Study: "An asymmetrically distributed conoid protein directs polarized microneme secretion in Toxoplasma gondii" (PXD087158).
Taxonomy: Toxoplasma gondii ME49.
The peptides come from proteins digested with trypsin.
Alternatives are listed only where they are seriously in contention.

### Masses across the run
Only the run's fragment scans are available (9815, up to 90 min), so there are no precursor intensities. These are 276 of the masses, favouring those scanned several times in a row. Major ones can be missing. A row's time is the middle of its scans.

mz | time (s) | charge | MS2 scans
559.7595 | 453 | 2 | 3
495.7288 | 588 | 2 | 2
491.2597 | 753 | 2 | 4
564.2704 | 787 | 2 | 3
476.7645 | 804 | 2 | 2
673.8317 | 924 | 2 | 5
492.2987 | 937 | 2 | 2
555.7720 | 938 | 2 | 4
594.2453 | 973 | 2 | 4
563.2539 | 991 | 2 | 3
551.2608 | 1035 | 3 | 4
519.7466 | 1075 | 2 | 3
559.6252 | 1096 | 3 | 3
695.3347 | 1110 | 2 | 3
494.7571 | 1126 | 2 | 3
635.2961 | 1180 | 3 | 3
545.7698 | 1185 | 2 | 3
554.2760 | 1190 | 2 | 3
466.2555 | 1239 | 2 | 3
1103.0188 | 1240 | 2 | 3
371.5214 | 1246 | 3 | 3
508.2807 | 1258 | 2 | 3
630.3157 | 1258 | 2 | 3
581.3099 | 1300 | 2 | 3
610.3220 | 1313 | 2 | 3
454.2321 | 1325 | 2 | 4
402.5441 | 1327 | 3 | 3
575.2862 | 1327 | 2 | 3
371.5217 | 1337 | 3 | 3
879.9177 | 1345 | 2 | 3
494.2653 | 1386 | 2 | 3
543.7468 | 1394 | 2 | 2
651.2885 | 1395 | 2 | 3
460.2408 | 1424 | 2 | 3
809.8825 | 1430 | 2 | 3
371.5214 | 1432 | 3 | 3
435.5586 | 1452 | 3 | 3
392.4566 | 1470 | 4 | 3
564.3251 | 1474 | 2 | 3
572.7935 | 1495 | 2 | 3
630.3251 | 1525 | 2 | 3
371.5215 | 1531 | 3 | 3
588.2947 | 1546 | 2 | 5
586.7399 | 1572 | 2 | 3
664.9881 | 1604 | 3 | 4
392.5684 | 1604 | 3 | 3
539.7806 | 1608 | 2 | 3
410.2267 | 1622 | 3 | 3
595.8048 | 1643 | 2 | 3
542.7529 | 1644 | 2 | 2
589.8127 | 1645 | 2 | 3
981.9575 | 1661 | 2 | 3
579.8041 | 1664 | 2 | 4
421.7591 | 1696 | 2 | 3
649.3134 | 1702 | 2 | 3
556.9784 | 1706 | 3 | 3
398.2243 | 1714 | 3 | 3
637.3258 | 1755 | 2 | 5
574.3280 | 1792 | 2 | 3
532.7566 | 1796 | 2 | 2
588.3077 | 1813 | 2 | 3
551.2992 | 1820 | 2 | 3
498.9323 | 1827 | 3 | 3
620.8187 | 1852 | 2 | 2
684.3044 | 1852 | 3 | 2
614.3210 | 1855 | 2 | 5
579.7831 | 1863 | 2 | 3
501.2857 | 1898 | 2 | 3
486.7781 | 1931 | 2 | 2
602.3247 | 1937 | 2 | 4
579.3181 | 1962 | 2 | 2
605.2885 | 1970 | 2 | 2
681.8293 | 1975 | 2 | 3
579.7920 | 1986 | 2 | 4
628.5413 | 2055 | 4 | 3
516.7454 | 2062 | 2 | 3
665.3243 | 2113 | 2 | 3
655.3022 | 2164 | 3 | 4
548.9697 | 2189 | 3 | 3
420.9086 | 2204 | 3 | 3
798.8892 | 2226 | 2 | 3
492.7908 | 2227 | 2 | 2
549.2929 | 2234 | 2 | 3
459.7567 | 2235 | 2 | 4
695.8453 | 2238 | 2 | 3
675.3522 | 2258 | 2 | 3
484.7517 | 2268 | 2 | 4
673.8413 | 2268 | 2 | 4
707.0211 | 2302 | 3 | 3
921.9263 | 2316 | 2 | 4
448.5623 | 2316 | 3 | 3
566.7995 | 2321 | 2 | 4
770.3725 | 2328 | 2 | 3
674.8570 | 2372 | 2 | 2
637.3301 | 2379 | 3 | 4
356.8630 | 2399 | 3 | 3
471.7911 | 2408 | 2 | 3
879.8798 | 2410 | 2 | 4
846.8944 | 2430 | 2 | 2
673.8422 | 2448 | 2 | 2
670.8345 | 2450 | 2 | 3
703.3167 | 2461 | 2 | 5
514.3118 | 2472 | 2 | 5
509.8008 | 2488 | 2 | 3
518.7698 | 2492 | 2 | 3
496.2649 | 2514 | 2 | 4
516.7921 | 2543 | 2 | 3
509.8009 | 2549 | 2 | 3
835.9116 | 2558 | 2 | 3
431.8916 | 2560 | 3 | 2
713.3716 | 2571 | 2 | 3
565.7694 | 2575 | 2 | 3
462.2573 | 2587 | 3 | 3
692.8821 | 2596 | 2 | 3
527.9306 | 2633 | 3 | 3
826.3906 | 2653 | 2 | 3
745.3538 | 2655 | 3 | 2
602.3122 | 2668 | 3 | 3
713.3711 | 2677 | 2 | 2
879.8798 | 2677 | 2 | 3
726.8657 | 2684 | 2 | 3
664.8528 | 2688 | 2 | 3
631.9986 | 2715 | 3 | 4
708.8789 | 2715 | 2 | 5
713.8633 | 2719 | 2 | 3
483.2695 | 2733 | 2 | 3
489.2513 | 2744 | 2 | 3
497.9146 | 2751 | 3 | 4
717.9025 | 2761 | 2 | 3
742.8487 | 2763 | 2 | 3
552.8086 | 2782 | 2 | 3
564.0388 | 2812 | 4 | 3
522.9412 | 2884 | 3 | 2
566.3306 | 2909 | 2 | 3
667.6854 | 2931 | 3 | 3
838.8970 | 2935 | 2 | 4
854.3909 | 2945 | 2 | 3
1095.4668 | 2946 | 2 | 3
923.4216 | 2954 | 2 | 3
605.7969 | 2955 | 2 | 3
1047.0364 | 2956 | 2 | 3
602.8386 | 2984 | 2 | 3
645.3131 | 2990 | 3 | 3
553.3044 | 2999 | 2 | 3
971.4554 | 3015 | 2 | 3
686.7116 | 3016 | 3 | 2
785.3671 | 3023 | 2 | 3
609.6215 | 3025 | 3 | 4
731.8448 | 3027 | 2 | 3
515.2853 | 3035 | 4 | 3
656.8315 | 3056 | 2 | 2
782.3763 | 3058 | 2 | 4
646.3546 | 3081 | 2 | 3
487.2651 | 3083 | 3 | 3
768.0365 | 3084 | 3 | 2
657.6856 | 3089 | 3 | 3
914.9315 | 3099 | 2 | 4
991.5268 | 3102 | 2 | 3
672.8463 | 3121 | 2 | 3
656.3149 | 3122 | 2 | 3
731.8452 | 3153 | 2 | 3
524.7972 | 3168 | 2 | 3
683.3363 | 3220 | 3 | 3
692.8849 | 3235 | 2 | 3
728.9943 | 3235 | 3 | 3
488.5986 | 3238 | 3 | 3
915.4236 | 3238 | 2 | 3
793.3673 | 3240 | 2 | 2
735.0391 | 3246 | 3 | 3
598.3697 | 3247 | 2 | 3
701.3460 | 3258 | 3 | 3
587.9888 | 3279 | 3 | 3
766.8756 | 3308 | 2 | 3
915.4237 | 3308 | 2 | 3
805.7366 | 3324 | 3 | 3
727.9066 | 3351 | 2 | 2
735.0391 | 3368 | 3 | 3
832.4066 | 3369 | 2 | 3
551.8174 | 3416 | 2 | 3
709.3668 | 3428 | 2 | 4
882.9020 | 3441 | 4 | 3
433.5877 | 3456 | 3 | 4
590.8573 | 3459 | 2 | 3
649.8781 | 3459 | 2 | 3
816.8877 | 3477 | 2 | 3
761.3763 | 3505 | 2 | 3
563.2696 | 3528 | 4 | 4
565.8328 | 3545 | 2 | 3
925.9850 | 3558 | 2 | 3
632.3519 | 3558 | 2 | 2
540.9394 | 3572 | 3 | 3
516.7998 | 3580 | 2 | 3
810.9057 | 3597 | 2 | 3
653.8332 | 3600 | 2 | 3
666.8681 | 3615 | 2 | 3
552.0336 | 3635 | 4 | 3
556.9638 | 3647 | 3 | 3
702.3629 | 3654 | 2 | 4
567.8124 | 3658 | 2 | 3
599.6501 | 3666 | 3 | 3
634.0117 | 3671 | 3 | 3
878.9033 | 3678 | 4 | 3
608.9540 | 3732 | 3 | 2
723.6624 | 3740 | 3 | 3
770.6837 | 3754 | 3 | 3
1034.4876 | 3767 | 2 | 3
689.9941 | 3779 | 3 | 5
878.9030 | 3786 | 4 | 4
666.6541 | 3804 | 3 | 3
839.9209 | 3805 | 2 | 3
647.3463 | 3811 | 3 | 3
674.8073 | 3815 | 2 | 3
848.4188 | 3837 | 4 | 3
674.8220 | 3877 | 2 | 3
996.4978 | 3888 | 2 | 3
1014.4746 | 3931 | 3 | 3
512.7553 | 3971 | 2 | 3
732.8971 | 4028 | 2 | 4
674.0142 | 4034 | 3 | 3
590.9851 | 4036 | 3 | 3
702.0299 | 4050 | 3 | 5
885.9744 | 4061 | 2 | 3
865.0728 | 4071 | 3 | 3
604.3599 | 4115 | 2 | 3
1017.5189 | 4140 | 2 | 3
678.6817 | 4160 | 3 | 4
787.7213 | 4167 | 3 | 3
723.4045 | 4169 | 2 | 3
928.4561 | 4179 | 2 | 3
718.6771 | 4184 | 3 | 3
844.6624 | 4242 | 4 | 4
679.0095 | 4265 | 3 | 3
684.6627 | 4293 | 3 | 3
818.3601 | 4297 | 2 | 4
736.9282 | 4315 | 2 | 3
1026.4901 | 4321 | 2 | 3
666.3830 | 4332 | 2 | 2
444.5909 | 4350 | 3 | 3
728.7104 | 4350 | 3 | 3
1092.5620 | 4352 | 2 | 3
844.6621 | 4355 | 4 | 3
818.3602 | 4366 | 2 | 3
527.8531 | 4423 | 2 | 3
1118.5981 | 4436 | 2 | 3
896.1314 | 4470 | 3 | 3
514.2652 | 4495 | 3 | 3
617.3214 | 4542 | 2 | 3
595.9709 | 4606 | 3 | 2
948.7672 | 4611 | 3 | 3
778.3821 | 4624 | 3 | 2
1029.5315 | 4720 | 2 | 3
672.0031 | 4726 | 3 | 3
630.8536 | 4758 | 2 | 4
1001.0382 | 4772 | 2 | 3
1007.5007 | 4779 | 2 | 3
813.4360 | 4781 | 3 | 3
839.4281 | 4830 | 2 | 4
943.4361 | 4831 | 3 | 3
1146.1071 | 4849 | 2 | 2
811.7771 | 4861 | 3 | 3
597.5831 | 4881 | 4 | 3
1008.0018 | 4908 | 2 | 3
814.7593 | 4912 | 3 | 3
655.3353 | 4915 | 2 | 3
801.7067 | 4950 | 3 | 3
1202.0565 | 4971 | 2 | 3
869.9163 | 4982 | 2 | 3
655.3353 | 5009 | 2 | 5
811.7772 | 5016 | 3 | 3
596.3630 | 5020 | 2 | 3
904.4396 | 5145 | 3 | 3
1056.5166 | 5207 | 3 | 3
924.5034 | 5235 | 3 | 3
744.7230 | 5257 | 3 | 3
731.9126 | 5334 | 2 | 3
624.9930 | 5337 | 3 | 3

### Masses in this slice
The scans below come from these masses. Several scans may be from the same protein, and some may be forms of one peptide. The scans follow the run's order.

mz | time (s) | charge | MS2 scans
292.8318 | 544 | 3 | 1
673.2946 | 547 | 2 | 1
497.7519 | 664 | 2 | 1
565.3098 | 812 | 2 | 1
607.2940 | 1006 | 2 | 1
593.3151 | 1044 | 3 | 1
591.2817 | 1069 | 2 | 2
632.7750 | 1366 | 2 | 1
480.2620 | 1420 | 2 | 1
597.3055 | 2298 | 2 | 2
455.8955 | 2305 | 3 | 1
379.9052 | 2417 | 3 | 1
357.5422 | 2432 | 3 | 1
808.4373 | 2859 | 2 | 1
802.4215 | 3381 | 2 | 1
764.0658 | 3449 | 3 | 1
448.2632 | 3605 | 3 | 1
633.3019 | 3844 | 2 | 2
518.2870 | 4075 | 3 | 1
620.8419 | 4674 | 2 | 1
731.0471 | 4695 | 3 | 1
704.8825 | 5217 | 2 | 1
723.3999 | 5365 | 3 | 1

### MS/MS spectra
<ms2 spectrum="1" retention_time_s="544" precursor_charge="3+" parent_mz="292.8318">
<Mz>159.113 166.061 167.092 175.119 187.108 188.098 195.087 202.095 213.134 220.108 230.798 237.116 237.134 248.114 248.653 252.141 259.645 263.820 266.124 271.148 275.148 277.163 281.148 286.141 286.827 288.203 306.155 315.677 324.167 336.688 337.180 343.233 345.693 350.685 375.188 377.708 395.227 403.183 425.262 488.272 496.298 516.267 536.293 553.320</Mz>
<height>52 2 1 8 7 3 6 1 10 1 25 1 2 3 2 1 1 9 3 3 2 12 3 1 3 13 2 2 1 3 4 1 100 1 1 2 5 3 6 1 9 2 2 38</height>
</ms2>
Proposed sequence: SVHGAHLR
Assignment confidence: 99%
Matched peaks: 159.113 -> a2 | 167.092 -> int HG-CO | 175.119 -> y1 | 187.108 -> b2 | 195.087 -> int HG | 213.134 -> y3²⁺ | 230.798 -> y6³⁺ | 237.134 -> int VH | 248.653 -> y4²⁺ | 263.820 -> y7³⁺ | 266.124 -> int HGA | 277.163 -> y5²⁺ | 286.141 -> b6-H2O²⁺ | 286.827 -> precursor-H2O³⁺ | 288.203 -> y2 | 306.155 -> b3-H2O | 324.167 -> b3 | 337.180 -> y6-NH3²⁺ | 345.693 -> y6²⁺ | 395.227 -> y7²⁺ | 403.183 -> int HGAH | 425.262 -> y3 | 496.298 -> y4 | 536.293 -> y5-NH3 | 553.320 -> y5

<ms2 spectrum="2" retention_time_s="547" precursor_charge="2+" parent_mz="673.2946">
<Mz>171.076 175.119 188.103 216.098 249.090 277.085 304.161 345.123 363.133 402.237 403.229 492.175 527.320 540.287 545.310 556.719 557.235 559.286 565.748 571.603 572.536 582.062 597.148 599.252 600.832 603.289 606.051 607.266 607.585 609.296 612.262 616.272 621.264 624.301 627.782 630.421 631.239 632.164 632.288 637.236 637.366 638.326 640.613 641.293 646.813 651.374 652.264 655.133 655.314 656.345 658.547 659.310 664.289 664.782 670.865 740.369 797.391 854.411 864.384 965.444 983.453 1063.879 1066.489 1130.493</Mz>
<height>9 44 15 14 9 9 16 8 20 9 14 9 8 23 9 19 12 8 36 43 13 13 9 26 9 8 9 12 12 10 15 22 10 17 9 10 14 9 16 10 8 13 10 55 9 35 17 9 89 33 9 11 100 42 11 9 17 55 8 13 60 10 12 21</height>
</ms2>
Proposed sequence: NTM(ox)EGGAEHVER
Assignment confidence: 99%
Matched peaks: 175.119 -> y1 | 188.103 -> a2 | 216.098 -> b2 | 249.090 -> int TM(ox) | 277.085 -> int M(ox)E | 304.161 -> y2 | 345.123 -> b3-H2O | 363.133 -> b3 | 403.229 -> y3 | 492.175 -> b4 | 540.287 -> y4 | 557.235 -> y10-NH3²⁺ | 565.748 -> y10²⁺ | 607.266 -> y11-H2O²⁺ | 616.272 -> y11²⁺ | 641.293 -> precursor-CH4SO²⁺ | 664.289 -> precursor-H2O²⁺ | 664.782 -> precursor-NH3²⁺ | 740.369 -> y6 | 797.391 -> y7 | 854.411 -> y8 | 965.444 -> y9-H2O | 983.453 -> y9 | 1066.489 -> y10-CH4SO | 1130.493 -> y10

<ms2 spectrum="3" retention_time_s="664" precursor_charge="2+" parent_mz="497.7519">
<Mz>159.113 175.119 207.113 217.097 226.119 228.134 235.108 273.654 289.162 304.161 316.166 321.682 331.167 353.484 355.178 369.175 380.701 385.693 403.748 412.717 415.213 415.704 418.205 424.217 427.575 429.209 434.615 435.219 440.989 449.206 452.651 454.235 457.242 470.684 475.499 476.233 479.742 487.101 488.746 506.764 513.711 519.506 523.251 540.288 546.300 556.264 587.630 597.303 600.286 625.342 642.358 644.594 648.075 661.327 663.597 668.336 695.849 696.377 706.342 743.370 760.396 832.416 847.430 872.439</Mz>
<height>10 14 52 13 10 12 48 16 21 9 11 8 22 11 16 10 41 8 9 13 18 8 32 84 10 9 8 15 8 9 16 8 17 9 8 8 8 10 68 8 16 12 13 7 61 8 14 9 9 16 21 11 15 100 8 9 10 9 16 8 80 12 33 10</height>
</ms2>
Proposed sequence: FSVDKENR
Assignment confidence: 99%
Matched peaks: 175.119 -> y1 | 207.113 -> a2 | 217.097 -> b2-H2O | 235.108 -> b2 | 273.654 -> y4²⁺ | 289.162 -> y2 | 316.166 -> b3-H2O | 331.167 -> y5²⁺ | 380.701 -> y6²⁺ | 415.213 -> y7-H2O²⁺ | 415.704 -> y7-NH3²⁺ | 418.205 -> y3 | 424.217 -> y7²⁺ | 449.206 -> b4 | 488.746 -> precursor-H2O²⁺ | 546.300 -> y4 | 661.327 -> y5 | 706.342 -> b6 | 743.370 -> y6-NH3 | 760.396 -> y6 | 847.430 -> y7

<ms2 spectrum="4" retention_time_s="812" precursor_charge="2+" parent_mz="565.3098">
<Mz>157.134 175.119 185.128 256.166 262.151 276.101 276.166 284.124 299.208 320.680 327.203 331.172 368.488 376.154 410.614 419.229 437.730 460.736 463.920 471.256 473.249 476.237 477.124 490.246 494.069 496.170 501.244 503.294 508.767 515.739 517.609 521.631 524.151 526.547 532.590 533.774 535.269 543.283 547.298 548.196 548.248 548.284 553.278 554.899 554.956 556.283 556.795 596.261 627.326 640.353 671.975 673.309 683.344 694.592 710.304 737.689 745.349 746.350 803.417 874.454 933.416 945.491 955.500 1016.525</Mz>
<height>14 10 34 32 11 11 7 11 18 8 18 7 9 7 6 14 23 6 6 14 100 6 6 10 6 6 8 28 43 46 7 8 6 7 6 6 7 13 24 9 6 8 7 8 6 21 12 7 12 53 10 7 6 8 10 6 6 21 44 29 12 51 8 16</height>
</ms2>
Proposed sequence: LAAAYHQVTR
Assignment confidence: 99%
Matched peaks: 157.134 -> a2 | 175.119 -> y1 | 185.128 -> b2 | 256.166 -> b3 | 276.166 -> y2 | 299.208 -> a4 | 320.680 -> y5²⁺ | 327.203 -> b4 | 437.730 -> y7²⁺ | 473.249 -> y8²⁺ | 503.294 -> y4 | 508.767 -> y9²⁺ | 556.795 -> precursor-NH3²⁺ | 627.326 -> b6 | 640.353 -> y5 | 803.417 -> y6 | 874.454 -> y7 | 945.491 -> y8 | 955.500 -> b9 | 1016.525 -> y9

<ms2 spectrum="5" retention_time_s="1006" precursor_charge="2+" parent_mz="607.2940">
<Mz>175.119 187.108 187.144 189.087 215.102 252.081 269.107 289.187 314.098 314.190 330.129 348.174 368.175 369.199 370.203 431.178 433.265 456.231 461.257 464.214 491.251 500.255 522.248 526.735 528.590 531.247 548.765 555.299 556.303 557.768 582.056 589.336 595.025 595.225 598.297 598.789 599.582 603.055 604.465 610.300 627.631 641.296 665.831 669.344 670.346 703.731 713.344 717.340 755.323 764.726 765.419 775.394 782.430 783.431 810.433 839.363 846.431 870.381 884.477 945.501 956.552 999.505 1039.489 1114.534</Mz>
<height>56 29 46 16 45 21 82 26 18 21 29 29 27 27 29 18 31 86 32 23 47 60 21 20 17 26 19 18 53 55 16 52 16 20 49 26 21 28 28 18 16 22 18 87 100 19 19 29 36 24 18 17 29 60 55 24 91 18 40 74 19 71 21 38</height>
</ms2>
Proposed sequence: unassigned

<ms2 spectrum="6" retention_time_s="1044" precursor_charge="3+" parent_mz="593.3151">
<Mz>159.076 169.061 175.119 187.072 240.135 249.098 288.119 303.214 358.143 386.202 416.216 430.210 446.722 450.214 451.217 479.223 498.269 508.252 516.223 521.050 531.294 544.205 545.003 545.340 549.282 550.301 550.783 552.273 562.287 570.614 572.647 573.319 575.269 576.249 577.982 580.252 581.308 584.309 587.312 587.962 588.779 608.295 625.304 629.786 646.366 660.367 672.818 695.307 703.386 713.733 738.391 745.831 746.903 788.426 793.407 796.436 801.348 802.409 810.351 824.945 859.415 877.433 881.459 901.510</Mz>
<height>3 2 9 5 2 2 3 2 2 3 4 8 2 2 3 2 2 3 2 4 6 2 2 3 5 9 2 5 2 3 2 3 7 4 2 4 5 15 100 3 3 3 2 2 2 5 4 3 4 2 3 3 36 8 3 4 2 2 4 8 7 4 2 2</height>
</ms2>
Proposed sequence: EGVSNRPHLQDELKR
Assignment confidence: 99%
Matched peaks: 159.076 -> a2 | 169.061 -> b2-H2O | 175.119 -> y1 | 187.072 -> b2 | 303.214 -> y2 | 386.202 -> y6-NH3²⁺ | 430.210 -> b8-H2O²⁺ | 498.269 -> y12³⁺ | 531.294 -> y13³⁺ | 545.340 -> y4 | 550.301 -> y14³⁺ | 550.783 -> b10-H2O²⁺ | 587.312 -> precursor-H2O³⁺ | 608.295 -> b11-H2O²⁺ | 625.304 -> b6-H2O | 646.366 -> y10²⁺ | 660.367 -> y5 | 672.818 -> b12-H2O²⁺ | 703.386 -> y11²⁺ | 738.391 -> y12-NH3²⁺ | 746.903 -> y12²⁺ | 788.426 -> y6 | 793.407 -> b14-H2O²⁺ | 796.436 -> y13²⁺ | 802.409 -> b14²⁺ | 824.945 -> y14²⁺ | 859.415 -> b8-H2O | 877.433 -> b8 | 901.510 -> y7

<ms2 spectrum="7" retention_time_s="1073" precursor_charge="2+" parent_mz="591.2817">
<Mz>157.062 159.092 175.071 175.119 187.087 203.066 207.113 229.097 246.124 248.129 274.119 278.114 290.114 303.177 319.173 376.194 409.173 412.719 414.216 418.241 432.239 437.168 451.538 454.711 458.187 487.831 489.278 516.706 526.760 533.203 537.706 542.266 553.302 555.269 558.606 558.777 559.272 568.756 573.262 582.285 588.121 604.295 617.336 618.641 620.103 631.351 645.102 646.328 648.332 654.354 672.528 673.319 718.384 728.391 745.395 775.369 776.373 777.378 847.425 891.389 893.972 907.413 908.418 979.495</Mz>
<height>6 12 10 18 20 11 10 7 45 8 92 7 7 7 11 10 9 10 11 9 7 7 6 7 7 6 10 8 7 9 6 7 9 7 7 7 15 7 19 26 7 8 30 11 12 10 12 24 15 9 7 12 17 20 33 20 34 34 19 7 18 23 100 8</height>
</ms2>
Proposed sequence: NGYESNVVGSR
Assignment confidence: 90%
Matched peaks: 175.119 -> y1 | 319.173 -> y3 | 418.241 -> y4 | 533.203 -> b5-H2O | 631.351 -> y6 | 718.384 -> y7 | 847.425 -> y8
Likely co-fragmented peptide: SDAYQQLNSR (2+, m/z 591.28): 203.066 -> b2 | 376.194 -> y3 | 437.168 -> b4 | 489.278 -> y4 | 617.336 -> y5 | 745.395 -> y6 | 979.495 -> y8

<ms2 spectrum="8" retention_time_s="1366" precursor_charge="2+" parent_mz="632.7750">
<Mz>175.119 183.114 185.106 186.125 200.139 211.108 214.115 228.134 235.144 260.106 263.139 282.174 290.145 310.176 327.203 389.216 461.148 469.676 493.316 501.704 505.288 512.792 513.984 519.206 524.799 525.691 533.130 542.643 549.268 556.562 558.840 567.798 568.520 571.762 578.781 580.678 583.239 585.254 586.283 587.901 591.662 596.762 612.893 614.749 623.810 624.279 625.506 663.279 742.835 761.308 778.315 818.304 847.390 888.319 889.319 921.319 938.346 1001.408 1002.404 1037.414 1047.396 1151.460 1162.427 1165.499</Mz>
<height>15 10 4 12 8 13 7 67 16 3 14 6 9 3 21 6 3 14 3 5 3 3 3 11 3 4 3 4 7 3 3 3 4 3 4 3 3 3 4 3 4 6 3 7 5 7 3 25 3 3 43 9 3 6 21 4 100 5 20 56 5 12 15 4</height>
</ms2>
Proposed sequence: LNVC(cam)DNC(cam)VDR
Assignment confidence: 99%
Matched peaks: 175.119 -> y1 | 200.139 -> a2 | 211.108 -> b2-NH3 | 228.134 -> b2 | 260.106 -> int VC(cam) | 290.145 -> y2 | 310.176 -> b3-NH3 | 327.203 -> b3 | 389.216 -> y3 | 469.676 -> y7²⁺ | 519.206 -> y8²⁺ | 778.315 -> y6 | 921.319 -> y7-NH3 | 938.346 -> y7 | 1037.414 -> y8 | 1151.460 -> y9

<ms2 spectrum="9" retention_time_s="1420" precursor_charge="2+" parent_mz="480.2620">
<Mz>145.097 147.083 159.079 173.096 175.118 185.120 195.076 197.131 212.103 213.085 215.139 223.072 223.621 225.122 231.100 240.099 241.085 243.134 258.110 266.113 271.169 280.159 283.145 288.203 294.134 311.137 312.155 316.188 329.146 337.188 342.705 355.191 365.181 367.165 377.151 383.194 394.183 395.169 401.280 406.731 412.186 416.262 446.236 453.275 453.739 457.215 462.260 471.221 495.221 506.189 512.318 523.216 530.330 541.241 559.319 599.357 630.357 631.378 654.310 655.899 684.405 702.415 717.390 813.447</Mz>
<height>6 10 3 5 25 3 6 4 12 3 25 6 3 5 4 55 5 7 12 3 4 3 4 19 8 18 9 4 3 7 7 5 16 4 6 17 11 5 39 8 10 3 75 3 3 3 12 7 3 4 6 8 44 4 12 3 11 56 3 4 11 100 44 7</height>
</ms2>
Proposed sequence: EQATEILR
Assignment confidence: 99%
Matched peaks: 175.118 -> y1 | 213.085 -> int TE-H2O | 215.139 -> int EI-CO | 225.122 -> int EI-H2O | 231.100 -> int TE | 240.099 -> b2-H2O | 241.085 -> b2-NH3 | 243.134 -> int EI | 258.110 -> b2 | 288.203 -> y2 | 311.137 -> b3-H2O | 329.146 -> b3 | 342.705 -> y6-H2O²⁺ | 406.731 -> y7-H2O²⁺ | 412.186 -> b4-H2O | 512.318 -> y4-H2O | 530.330 -> y4 | 631.378 -> y5 | 654.310 -> b6-H2O | 684.405 -> y6-H2O | 702.415 -> y6 | 813.447 -> y7-NH3

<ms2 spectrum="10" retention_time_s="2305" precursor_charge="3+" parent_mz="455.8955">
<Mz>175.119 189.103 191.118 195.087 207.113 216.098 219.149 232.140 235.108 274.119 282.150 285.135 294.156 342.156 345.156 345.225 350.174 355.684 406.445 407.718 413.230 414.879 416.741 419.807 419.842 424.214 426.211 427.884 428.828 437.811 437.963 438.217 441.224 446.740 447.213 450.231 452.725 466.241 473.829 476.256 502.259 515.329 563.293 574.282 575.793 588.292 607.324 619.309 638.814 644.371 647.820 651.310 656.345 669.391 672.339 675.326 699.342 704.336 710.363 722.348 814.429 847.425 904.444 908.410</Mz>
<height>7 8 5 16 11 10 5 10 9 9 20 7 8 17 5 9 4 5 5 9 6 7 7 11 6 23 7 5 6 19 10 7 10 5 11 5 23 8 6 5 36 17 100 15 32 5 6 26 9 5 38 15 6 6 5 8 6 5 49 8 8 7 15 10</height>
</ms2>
Proposed sequence: AGSFVGHFPYAGR
Assignment confidence: 99%
Matched peaks: 175.119 -> y1 | 195.087 -> int GH | 207.113 -> int SF-CO | 216.098 -> b3 | 232.140 -> y2 | 235.108 -> int SF | 282.150 -> y5²⁺ | 285.135 -> int HF | 294.156 -> int VGH | 342.156 -> int GHF | 345.156 -> b4-H2O | 355.684 -> y6²⁺ | 424.214 -> y7²⁺ | 441.224 -> int FVGH | 452.725 -> y8²⁺ | 466.241 -> y4 | 502.259 -> y9²⁺ | 563.293 -> y5 | 575.793 -> y10²⁺ | 619.309 -> y11²⁺ | 638.814 -> y12-H2O²⁺ | 647.820 -> y12²⁺ | 710.363 -> y6 | 847.425 -> y7 | 904.444 -> y8

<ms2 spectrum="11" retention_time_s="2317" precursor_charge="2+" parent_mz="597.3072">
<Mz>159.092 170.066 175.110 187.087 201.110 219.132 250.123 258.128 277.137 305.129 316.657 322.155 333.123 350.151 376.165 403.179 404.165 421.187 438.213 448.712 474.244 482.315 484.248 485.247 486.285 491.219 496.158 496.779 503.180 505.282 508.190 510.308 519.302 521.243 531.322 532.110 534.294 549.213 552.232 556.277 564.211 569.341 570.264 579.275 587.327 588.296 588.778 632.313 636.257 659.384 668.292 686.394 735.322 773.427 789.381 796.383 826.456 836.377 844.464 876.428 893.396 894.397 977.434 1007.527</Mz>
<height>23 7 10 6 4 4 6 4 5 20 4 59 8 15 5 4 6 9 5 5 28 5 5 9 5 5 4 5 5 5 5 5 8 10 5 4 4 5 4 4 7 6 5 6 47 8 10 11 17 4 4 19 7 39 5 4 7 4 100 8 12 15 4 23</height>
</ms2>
Proposed sequence: WYASVIGQNR
Assignment confidence: 99%
Matched peaks: 159.092 -> imm. W | 322.155 -> a2 | 350.151 -> b2 | 403.179 -> b3-H2O | 421.187 -> b3 | 474.244 -> y4 | 587.327 -> y5 | 588.296 -> precursor-H2O²⁺ | 686.394 -> y6 | 773.427 -> y7 | 826.456 -> y8-H2O | 844.464 -> y8 | 1007.527 -> y9

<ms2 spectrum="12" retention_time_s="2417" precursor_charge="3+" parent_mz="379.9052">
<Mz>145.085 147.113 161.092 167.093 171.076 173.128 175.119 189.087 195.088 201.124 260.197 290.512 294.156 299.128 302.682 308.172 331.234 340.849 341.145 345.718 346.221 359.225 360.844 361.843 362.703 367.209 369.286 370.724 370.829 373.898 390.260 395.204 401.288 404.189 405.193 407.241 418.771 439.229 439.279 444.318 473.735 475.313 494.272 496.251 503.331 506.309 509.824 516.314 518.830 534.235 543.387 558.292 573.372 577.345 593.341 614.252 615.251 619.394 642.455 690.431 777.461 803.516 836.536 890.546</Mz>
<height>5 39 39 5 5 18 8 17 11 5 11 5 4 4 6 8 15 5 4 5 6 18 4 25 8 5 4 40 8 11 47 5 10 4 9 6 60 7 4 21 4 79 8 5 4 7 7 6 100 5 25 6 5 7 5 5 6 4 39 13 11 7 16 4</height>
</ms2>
Proposed sequence: TSLGHVVLALK
Assignment confidence: 99%
Matched peaks: 147.113 -> y1 | 161.092 -> a2 | 167.093 -> int GH-CO | 171.076 -> b2-H2O | 173.128 -> int SL-CO | 189.087 -> b2 | 195.088 -> int GH | 201.124 -> int SL | 260.197 -> y2 | 294.156 -> int GHV | 308.172 -> int LGH | 331.234 -> y3 | 346.221 -> y10³⁺ | 373.898 -> precursor-H2O³⁺ | 390.260 -> y7²⁺ | 395.204 -> int SLGH | 407.241 -> int LGHV | 418.771 -> y8²⁺ | 444.318 -> y4 | 475.313 -> y9²⁺ | 496.251 -> b5 | 509.824 -> y10-H2O²⁺ | 518.830 -> y10²⁺ | 543.387 -> y5 | 642.455 -> y6 | 836.536 -> y8

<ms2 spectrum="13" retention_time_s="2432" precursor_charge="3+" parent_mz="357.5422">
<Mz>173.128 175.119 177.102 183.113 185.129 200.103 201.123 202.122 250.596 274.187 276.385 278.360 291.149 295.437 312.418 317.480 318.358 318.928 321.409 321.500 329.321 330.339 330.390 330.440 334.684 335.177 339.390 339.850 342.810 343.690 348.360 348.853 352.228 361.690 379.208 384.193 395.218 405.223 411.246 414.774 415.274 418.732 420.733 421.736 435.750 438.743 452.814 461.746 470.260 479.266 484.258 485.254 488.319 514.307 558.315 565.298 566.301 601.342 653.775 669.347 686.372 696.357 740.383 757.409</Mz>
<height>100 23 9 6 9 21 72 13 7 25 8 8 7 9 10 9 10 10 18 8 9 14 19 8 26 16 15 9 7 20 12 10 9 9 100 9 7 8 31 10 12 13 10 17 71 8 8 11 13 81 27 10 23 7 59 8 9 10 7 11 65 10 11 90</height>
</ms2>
Proposed sequence: LSLAQFHVR
Assignment confidence: 99%
Matched peaks: 173.128 -> a2 | 175.119 -> y1 | 183.113 -> b2-H2O | 185.129 -> int LA | 200.103 -> int AQ | 201.123 -> b2 | 274.187 -> y2 | 335.177 -> y5-NH3²⁺ | 343.690 -> y5²⁺ | 379.208 -> y6²⁺ | 411.246 -> y3 | 435.750 -> y7²⁺ | 470.260 -> y8-H2O²⁺ | 479.266 -> y8²⁺ | 558.315 -> y4 | 669.347 -> y5-NH3 | 686.372 -> y5 | 740.383 -> y6-NH3 | 757.409 -> y6

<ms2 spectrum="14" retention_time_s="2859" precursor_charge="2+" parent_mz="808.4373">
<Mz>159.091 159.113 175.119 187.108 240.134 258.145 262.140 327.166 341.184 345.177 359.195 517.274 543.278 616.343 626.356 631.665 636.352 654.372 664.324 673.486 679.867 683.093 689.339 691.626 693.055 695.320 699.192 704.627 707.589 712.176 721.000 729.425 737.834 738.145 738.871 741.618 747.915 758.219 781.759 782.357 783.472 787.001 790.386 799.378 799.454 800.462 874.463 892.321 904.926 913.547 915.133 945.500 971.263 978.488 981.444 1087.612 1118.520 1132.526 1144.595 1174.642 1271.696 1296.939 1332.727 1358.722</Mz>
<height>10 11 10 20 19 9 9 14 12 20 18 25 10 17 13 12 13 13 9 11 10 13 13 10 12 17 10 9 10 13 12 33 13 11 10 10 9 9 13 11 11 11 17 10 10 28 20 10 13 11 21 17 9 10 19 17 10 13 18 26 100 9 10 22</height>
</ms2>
Proposed sequence: ASVSPSSSLALVSASPR
Assignment confidence: 99%
Matched peaks: 175.119 -> y1 | 240.134 -> b3-H2O | 258.145 -> b3 | 327.166 -> b4-H2O | 345.177 -> b4 | 359.195 -> int SSLA | 517.274 -> y5 | 543.278 -> int PSSSLA | 616.343 -> y6 | 636.352 -> y13²⁺ | 679.867 -> y14²⁺ | 729.425 -> y7 | 800.462 -> y8 | 913.547 -> y9 | 1087.612 -> y11 | 1174.642 -> y12 | 1271.696 -> y13 | 1358.722 -> y14

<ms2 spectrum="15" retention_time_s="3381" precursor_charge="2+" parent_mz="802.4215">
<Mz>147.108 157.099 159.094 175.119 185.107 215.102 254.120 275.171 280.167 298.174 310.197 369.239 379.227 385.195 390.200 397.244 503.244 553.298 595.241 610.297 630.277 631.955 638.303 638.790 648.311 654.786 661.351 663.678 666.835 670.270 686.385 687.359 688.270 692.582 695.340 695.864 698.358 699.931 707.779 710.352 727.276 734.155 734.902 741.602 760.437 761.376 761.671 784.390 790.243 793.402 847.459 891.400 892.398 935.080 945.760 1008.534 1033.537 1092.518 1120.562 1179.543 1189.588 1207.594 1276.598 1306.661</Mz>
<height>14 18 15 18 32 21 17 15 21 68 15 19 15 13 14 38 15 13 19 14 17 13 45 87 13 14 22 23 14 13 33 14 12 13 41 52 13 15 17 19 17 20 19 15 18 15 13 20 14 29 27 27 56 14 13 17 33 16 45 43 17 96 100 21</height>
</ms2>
Proposed sequence: SPLVSSWSVTGIDQK
Assignment confidence: 99%
Matched peaks: 157.099 -> a2 | 159.094 -> imm. W | 275.171 -> y2 | 280.167 -> b3-H2O | 298.174 -> b3 | 390.200 -> y3 | 397.244 -> b4 | 553.298 -> b6-H2O | 661.351 -> y6 | 847.459 -> y8 | 1033.537 -> y9 | 1120.562 -> y10 | 1189.588 -> y11-H2O | 1207.594 -> y11 | 1306.661 -> y12

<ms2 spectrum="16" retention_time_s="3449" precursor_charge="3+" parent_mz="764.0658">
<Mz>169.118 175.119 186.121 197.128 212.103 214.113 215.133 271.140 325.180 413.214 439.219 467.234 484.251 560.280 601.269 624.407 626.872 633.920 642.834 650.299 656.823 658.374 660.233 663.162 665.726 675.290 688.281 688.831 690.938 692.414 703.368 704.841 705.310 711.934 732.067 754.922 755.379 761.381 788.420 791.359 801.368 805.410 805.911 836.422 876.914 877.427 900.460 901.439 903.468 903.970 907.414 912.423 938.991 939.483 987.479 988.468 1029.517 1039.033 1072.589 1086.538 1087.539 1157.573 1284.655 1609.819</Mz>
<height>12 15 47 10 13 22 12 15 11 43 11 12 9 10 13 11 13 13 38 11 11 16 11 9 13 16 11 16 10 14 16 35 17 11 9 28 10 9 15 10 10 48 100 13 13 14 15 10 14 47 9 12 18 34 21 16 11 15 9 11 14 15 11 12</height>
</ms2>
Proposed sequence: NVQAAPVPNLQAVSVIC(cam)DHTR as its M+1 isotope
Assignment confidence: 90%
Matched peaks: 175.119 -> y1 | 186.121 -> a2 | 271.140 -> int QAA | 413.214 -> b4 | 484.251 -> b5 | 688.281 -> y5 | 801.368 -> y6 | 805.410 -> y14²⁺ | 805.911 -> y14²⁺ 13C | 903.468 -> y16²⁺ | 903.970 -> y16²⁺ 13C | 938.991 -> y17²⁺ | 1086.538 -> y9 | 1087.539 -> y9 13C | 1157.573 -> y10 | 1609.819 -> y14

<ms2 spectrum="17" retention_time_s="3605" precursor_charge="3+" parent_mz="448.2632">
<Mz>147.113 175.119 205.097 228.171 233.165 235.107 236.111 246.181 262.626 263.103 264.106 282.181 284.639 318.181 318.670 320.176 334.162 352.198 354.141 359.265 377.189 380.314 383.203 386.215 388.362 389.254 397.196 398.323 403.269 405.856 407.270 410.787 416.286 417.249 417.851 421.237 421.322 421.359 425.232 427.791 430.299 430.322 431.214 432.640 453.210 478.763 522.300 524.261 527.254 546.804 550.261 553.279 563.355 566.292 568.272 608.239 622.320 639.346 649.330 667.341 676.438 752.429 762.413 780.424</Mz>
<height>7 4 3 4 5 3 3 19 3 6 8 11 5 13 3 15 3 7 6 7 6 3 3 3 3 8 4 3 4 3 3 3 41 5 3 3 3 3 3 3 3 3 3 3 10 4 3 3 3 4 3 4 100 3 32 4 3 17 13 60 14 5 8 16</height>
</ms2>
Proposed sequence: TLHTDVLFGLVK
Assignment confidence: 99%
Matched peaks: 147.113 -> y1 | 205.097 -> int FG | 228.171 -> y2-H2O | 246.181 -> y2 | 282.181 -> y5²⁺ | 284.639 -> b5²⁺ | 318.181 -> int LFG | 352.198 -> b3 | 354.141 -> int HTD | 359.265 -> y3 | 416.286 -> y4 | 417.249 -> int VLFG | 453.210 -> int HTDV | 550.261 -> b5-H2O | 563.355 -> y5 | 568.272 -> b5 | 639.346 -> a6 | 649.330 -> b6-H2O | 667.341 -> b6 | 676.438 -> y6 | 752.429 -> a7 | 762.413 -> b7-H2O | 780.424 -> b7

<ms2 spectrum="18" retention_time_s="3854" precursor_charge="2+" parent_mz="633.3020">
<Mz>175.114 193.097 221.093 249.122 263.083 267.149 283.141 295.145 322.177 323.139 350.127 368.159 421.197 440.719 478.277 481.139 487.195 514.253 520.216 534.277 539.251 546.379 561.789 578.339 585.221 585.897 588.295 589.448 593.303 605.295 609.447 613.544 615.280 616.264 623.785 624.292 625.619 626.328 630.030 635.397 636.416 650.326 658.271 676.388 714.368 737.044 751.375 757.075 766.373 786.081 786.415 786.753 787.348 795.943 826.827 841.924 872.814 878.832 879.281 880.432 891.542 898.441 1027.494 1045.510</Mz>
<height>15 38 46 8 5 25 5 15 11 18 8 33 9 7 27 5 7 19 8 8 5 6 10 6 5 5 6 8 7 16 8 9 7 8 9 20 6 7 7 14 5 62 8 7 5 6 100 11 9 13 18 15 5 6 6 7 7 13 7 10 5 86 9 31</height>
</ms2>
Proposed sequence: GYFFTGDGVFR
Assignment confidence: 99%
Matched peaks: 193.097 -> a2 | 221.093 -> b2 | 249.122 -> int FT | 267.149 -> int FF-CO | 295.145 -> int FF | 368.159 -> b3 | 440.719 -> y8-H2O²⁺ | 478.277 -> y4 | 514.253 -> y9-H2O²⁺ | 593.303 -> y5 | 624.292 -> precursor-H2O²⁺ | 650.326 -> y6 | 751.375 -> y7 | 880.432 -> y8-H2O | 898.441 -> y8 | 1027.494 -> y9-H2O | 1045.510 -> y9

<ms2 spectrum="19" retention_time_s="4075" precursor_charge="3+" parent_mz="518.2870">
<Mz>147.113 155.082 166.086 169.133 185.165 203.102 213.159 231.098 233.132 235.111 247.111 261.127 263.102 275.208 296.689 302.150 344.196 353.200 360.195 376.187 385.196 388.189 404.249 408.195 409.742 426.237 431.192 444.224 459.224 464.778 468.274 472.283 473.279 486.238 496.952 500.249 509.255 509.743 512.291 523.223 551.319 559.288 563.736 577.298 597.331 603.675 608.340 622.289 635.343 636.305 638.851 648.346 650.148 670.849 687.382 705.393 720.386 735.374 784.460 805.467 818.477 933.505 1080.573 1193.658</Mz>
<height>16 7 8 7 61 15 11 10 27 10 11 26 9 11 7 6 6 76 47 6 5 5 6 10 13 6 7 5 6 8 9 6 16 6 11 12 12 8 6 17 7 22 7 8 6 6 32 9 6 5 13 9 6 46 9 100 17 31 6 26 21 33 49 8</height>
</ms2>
Proposed sequence: IVM(ox)LFDLPGFEKK
Assignment confidence: 99%
Matched peaks: 147.113 -> y1 | 155.082 -> int PG | 185.165 -> a2 | 213.159 -> b2 | 233.132 -> int M(ox)L-CO | 247.111 -> int VM(ox) | 261.127 -> int M(ox)L | 263.102 -> int FD | 275.208 -> y2 | 302.150 -> int PGF | 344.196 -> y6-H2O²⁺ | 353.200 -> y6²⁺ | 360.195 -> b3 | 376.187 -> int LFD | 404.249 -> y3 | 408.195 -> int M(ox)LF | 409.742 -> y7²⁺ | 431.192 -> int PGFE | 473.279 -> b4 | 496.952 -> precursor-CH4SO³⁺ | 523.223 -> int M(ox)LFD | 551.319 -> y4 | 559.288 -> int PGFEK | 597.331 -> y10²⁺ | 608.340 -> y5 | 638.851 -> y11-CH4SO²⁺ | 670.849 -> y11²⁺ | 687.382 -> y6-H2O | 705.393 -> y6 | 720.386 -> y12²⁺ | 735.374 -> b6 | 784.460 -> b7-CH4SO | 818.477 -> y7 | 933.505 -> y8 | 1080.573 -> y9 | 1193.658 -> y10

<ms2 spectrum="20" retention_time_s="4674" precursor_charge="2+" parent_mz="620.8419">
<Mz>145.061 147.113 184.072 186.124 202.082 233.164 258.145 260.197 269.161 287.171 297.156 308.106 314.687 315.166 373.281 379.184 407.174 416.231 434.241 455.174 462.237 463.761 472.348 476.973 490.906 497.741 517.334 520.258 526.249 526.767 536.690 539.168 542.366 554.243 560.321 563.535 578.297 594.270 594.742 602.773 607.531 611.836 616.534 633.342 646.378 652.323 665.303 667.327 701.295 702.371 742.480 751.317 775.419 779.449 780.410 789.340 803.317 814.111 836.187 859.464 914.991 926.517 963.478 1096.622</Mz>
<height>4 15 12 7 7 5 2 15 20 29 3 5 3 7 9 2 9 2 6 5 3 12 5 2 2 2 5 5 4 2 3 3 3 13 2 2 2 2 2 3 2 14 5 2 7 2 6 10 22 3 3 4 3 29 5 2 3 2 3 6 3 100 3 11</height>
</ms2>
Proposed sequence: GSGIFC(cam)FVILK
Assignment confidence: 99%
Matched peaks: 145.061 -> b2 | 147.113 -> y1 | 184.072 -> b3-H2O | 202.082 -> b3 | 258.145 -> int SGI | 260.197 -> y2 | 287.171 -> a4 | 297.156 -> b4-H2O | 308.106 -> int FC(cam) | 315.166 -> b4 | 373.281 -> y3 | 407.174 -> int C(cam)FV | 434.241 -> a5 | 455.174 -> int FC(cam)F | 462.237 -> b5 | 463.761 -> y7²⁺ | 472.348 -> y4 | 520.258 -> int C(cam)FVI | 554.243 -> int FC(cam)FV | 611.836 -> precursor-H2O²⁺ | 751.317 -> b7-H2O | 779.449 -> y6 | 926.517 -> y7 | 963.478 -> b9-H2O | 1096.622 -> y9

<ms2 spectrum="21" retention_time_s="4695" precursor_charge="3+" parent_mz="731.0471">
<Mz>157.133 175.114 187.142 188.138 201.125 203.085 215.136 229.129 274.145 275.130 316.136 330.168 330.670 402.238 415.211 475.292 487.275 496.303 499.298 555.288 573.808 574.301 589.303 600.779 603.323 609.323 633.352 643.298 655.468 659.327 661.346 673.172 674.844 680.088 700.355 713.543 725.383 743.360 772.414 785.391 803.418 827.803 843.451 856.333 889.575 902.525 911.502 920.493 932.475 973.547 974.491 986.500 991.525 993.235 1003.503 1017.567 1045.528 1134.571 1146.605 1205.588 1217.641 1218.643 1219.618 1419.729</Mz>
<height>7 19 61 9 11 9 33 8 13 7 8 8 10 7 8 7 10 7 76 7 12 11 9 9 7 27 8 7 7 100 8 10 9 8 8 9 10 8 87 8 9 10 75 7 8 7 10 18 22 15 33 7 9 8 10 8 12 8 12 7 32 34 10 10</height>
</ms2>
Proposed sequence: TIFLKDIADEAMAIC(cam)PQVR
Assignment confidence: 99%
Matched peaks: 187.142 -> a2 | 203.085 -> int AM | 215.136 -> b2 | 330.168 -> y5²⁺ | 475.292 -> b4 | 499.298 -> y4 | 573.808 -> b10²⁺ | 609.323 -> b11²⁺ | 659.327 -> y5 | 674.844 -> b12²⁺ | 772.414 -> y6 | 843.451 -> y7 | 974.491 -> y8 | 1017.567 -> b9 | 1045.528 -> y9 | 1146.605 -> b10 | 1217.641 -> b11 | 1218.643 -> b11 13C | 1419.729 -> b13

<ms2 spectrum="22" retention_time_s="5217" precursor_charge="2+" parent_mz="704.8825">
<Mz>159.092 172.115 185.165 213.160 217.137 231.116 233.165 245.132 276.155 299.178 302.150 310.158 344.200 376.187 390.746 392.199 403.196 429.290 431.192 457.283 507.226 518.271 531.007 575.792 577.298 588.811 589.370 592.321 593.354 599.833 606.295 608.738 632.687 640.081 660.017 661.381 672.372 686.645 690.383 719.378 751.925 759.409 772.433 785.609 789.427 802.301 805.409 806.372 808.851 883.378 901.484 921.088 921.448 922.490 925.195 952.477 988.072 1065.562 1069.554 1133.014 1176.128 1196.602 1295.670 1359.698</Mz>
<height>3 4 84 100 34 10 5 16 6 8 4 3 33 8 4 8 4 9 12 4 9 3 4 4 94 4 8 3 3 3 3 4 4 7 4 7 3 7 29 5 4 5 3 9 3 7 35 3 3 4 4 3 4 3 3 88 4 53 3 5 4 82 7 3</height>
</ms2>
Proposed sequence: IVMLFDLPGFEK
Assignment confidence: 99%
Matched peaks: 185.165 -> a2 | 213.160 -> b2 | 217.137 -> int ML-CO | 231.116 -> int VM | 245.132 -> int ML | 276.155 -> y2 | 302.150 -> int PGF | 344.200 -> b3 | 376.187 -> int LFD | 392.199 -> int MLF | 429.290 -> a4 | 431.192 -> int PGFE | 457.283 -> b4 | 507.226 -> int MLFD | 577.298 -> y5 | 672.372 -> y6-H2O | 690.383 -> y6 | 719.378 -> b6 | 805.409 -> y7 | 952.477 -> y8 | 1065.562 -> y9 | 1196.602 -> y10 | 1295.670 -> y11

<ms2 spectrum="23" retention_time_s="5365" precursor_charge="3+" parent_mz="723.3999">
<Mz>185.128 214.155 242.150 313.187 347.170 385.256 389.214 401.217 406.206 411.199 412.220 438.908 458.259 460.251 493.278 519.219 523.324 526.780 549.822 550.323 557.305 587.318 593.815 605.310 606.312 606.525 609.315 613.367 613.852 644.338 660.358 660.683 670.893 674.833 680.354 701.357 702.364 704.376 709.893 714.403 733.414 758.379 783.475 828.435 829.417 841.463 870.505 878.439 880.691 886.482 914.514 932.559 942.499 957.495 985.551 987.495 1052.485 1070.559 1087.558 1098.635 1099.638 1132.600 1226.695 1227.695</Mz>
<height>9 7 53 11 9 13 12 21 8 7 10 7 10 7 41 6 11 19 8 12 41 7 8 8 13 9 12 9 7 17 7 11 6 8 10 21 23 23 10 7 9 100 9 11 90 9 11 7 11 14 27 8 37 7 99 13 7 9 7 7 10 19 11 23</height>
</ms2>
Proposed sequence: VPGGFVFPLALQLAGGSPAGGQK
Assignment confidence: 99%
Matched peaks: 185.128 -> int LA | 214.155 -> int LQ-CO | 242.150 -> int LQ | 313.187 -> int ALQ | 389.214 -> y4 | 406.206 -> y10-H2O²⁺ | 411.199 -> int PAGGQ | 460.251 -> y5 | 523.324 -> int PLALQ | 526.780 -> y12-H2O²⁺ | 557.305 -> b6 | 605.310 -> int PGGFVF | 644.338 -> y7 | 701.357 -> y8 | 704.376 -> b7 | 758.379 -> y9 | 829.417 -> y10 | 914.514 -> b9 | 942.499 -> y11 | 985.551 -> b10 | 1070.559 -> y12 | 1098.635 -> b11 | 1099.638 -> b11 13C | 1226.695 -> b12

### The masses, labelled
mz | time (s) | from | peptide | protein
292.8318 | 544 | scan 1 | SVHGAHLR | Acetyl-coenzyme A synthetase (A0A125YT21)
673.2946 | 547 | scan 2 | NTM(ox)EGGAEHVER | Acetyl-coenzyme A synthetase (A0A125YT21)
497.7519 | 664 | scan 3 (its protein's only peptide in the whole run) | FSVDKENR | Glycoprotein (A0A125YXQ7) (rests on one peptide)
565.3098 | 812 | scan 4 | LAAAYHQVTR | Uncharacterized protein (S8EZ82)
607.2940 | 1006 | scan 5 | unassigned | -
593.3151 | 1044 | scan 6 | EGVSNRPHLQDELKR | Acetyl-coenzyme A synthetase (A0A125YT21)
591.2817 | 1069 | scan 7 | NGYESNVVGSR | Uncharacterized protein (S8EZ82)
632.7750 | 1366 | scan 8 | LNVC(cam)DNC(cam)VDR | Acetyl-coenzyme A synthetase (A0A125YT21)
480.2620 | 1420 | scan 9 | EQATEILR | Acetyl-coenzyme A synthetase (A0A125YT21)
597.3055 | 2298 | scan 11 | WYASVIGQNR | Acetyl-coenzyme A synthetase (A0A125YT21)
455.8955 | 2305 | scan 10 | AGSFVGHFPYAGR | Uncharacterized protein (S8EZ82)
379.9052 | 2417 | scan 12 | TSLGHVVLALK | RNA helicase (S8F1Z3)
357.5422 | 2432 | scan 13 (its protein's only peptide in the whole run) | LSLAQFHVR | Myb family DNA-binding domain-containing protein (S8GDA5) (rests on one peptide)
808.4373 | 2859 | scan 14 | ASVSPSSSLALVSASPR | PHD-finger domain-containing protein (S8EU48)
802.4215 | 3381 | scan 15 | SPLVSSWSVTGIDQK | Uncharacterized protein (S8EZ82)
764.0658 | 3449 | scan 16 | NVQAAPVPNLQAVSVIC(cam)DHTR as its M+1 isotope | Uncharacterized protein (S8EZ82)
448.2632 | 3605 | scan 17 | TLHTDVLFGLVK | RNA helicase (S8F1Z3)
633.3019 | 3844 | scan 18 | GYFFTGDGVFR | Acetyl-coenzyme A synthetase (A0A125YT21)
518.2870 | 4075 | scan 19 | IVM(ox)LFDLPGFEKK | HSP21
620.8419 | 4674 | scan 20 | GSGIFC(cam)FVILK | Acetyl-coenzyme A synthetase (A0A125YT21)
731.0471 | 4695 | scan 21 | TIFLKDIADEAMAIC(cam)PQVR | Acetyl-coenzyme A synthetase (A0A125YT21)
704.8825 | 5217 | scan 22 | IVMLFDLPGFEK | HSP21
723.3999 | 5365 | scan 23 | VPGGFVFPLALQLAGGSPAGGQK | PHD-finger domain-containing protein (S8EU48)

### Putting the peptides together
- Scans 1, 2, 6, 8, 9, 11, 18, 20 and 21: 9 peptides of Acetyl-coenzyme A synthetase (TGME49_266640, A0A125YT21). These scans cover residues 6-17, 99-106, 132-141, 252-270, 453-462, 534-541, 552-562 and 614-639 of its 714 residues.
- Scans 4, 7, 10, 15 and 16: 5 peptides of Uncharacterized protein (TGME49_233380, S8EZ82). These scans cover residues 395-404, 619-633, 708-720, 832-842 and 1029-1049 of its 1049 residues.
- Scans 12 and 17: 2 peptides of RNA helicase (TGME49_263650, S8F1Z3). These scans cover residues 525-536 and 757-767 of its 1041 residues.
- Scans 14 and 23: 2 peptides of PHD-finger domain-containing protein (TGME49_224260, S8EU48). These scans cover residues 1179-1195 and 4328-4350 of its 5657 residues.
- Scans 19 and 22: 2 peptides of Heat shock protein HSP21 (HSP21, A0A125YS40). These scans cover residues 96-108 of its 195 residues.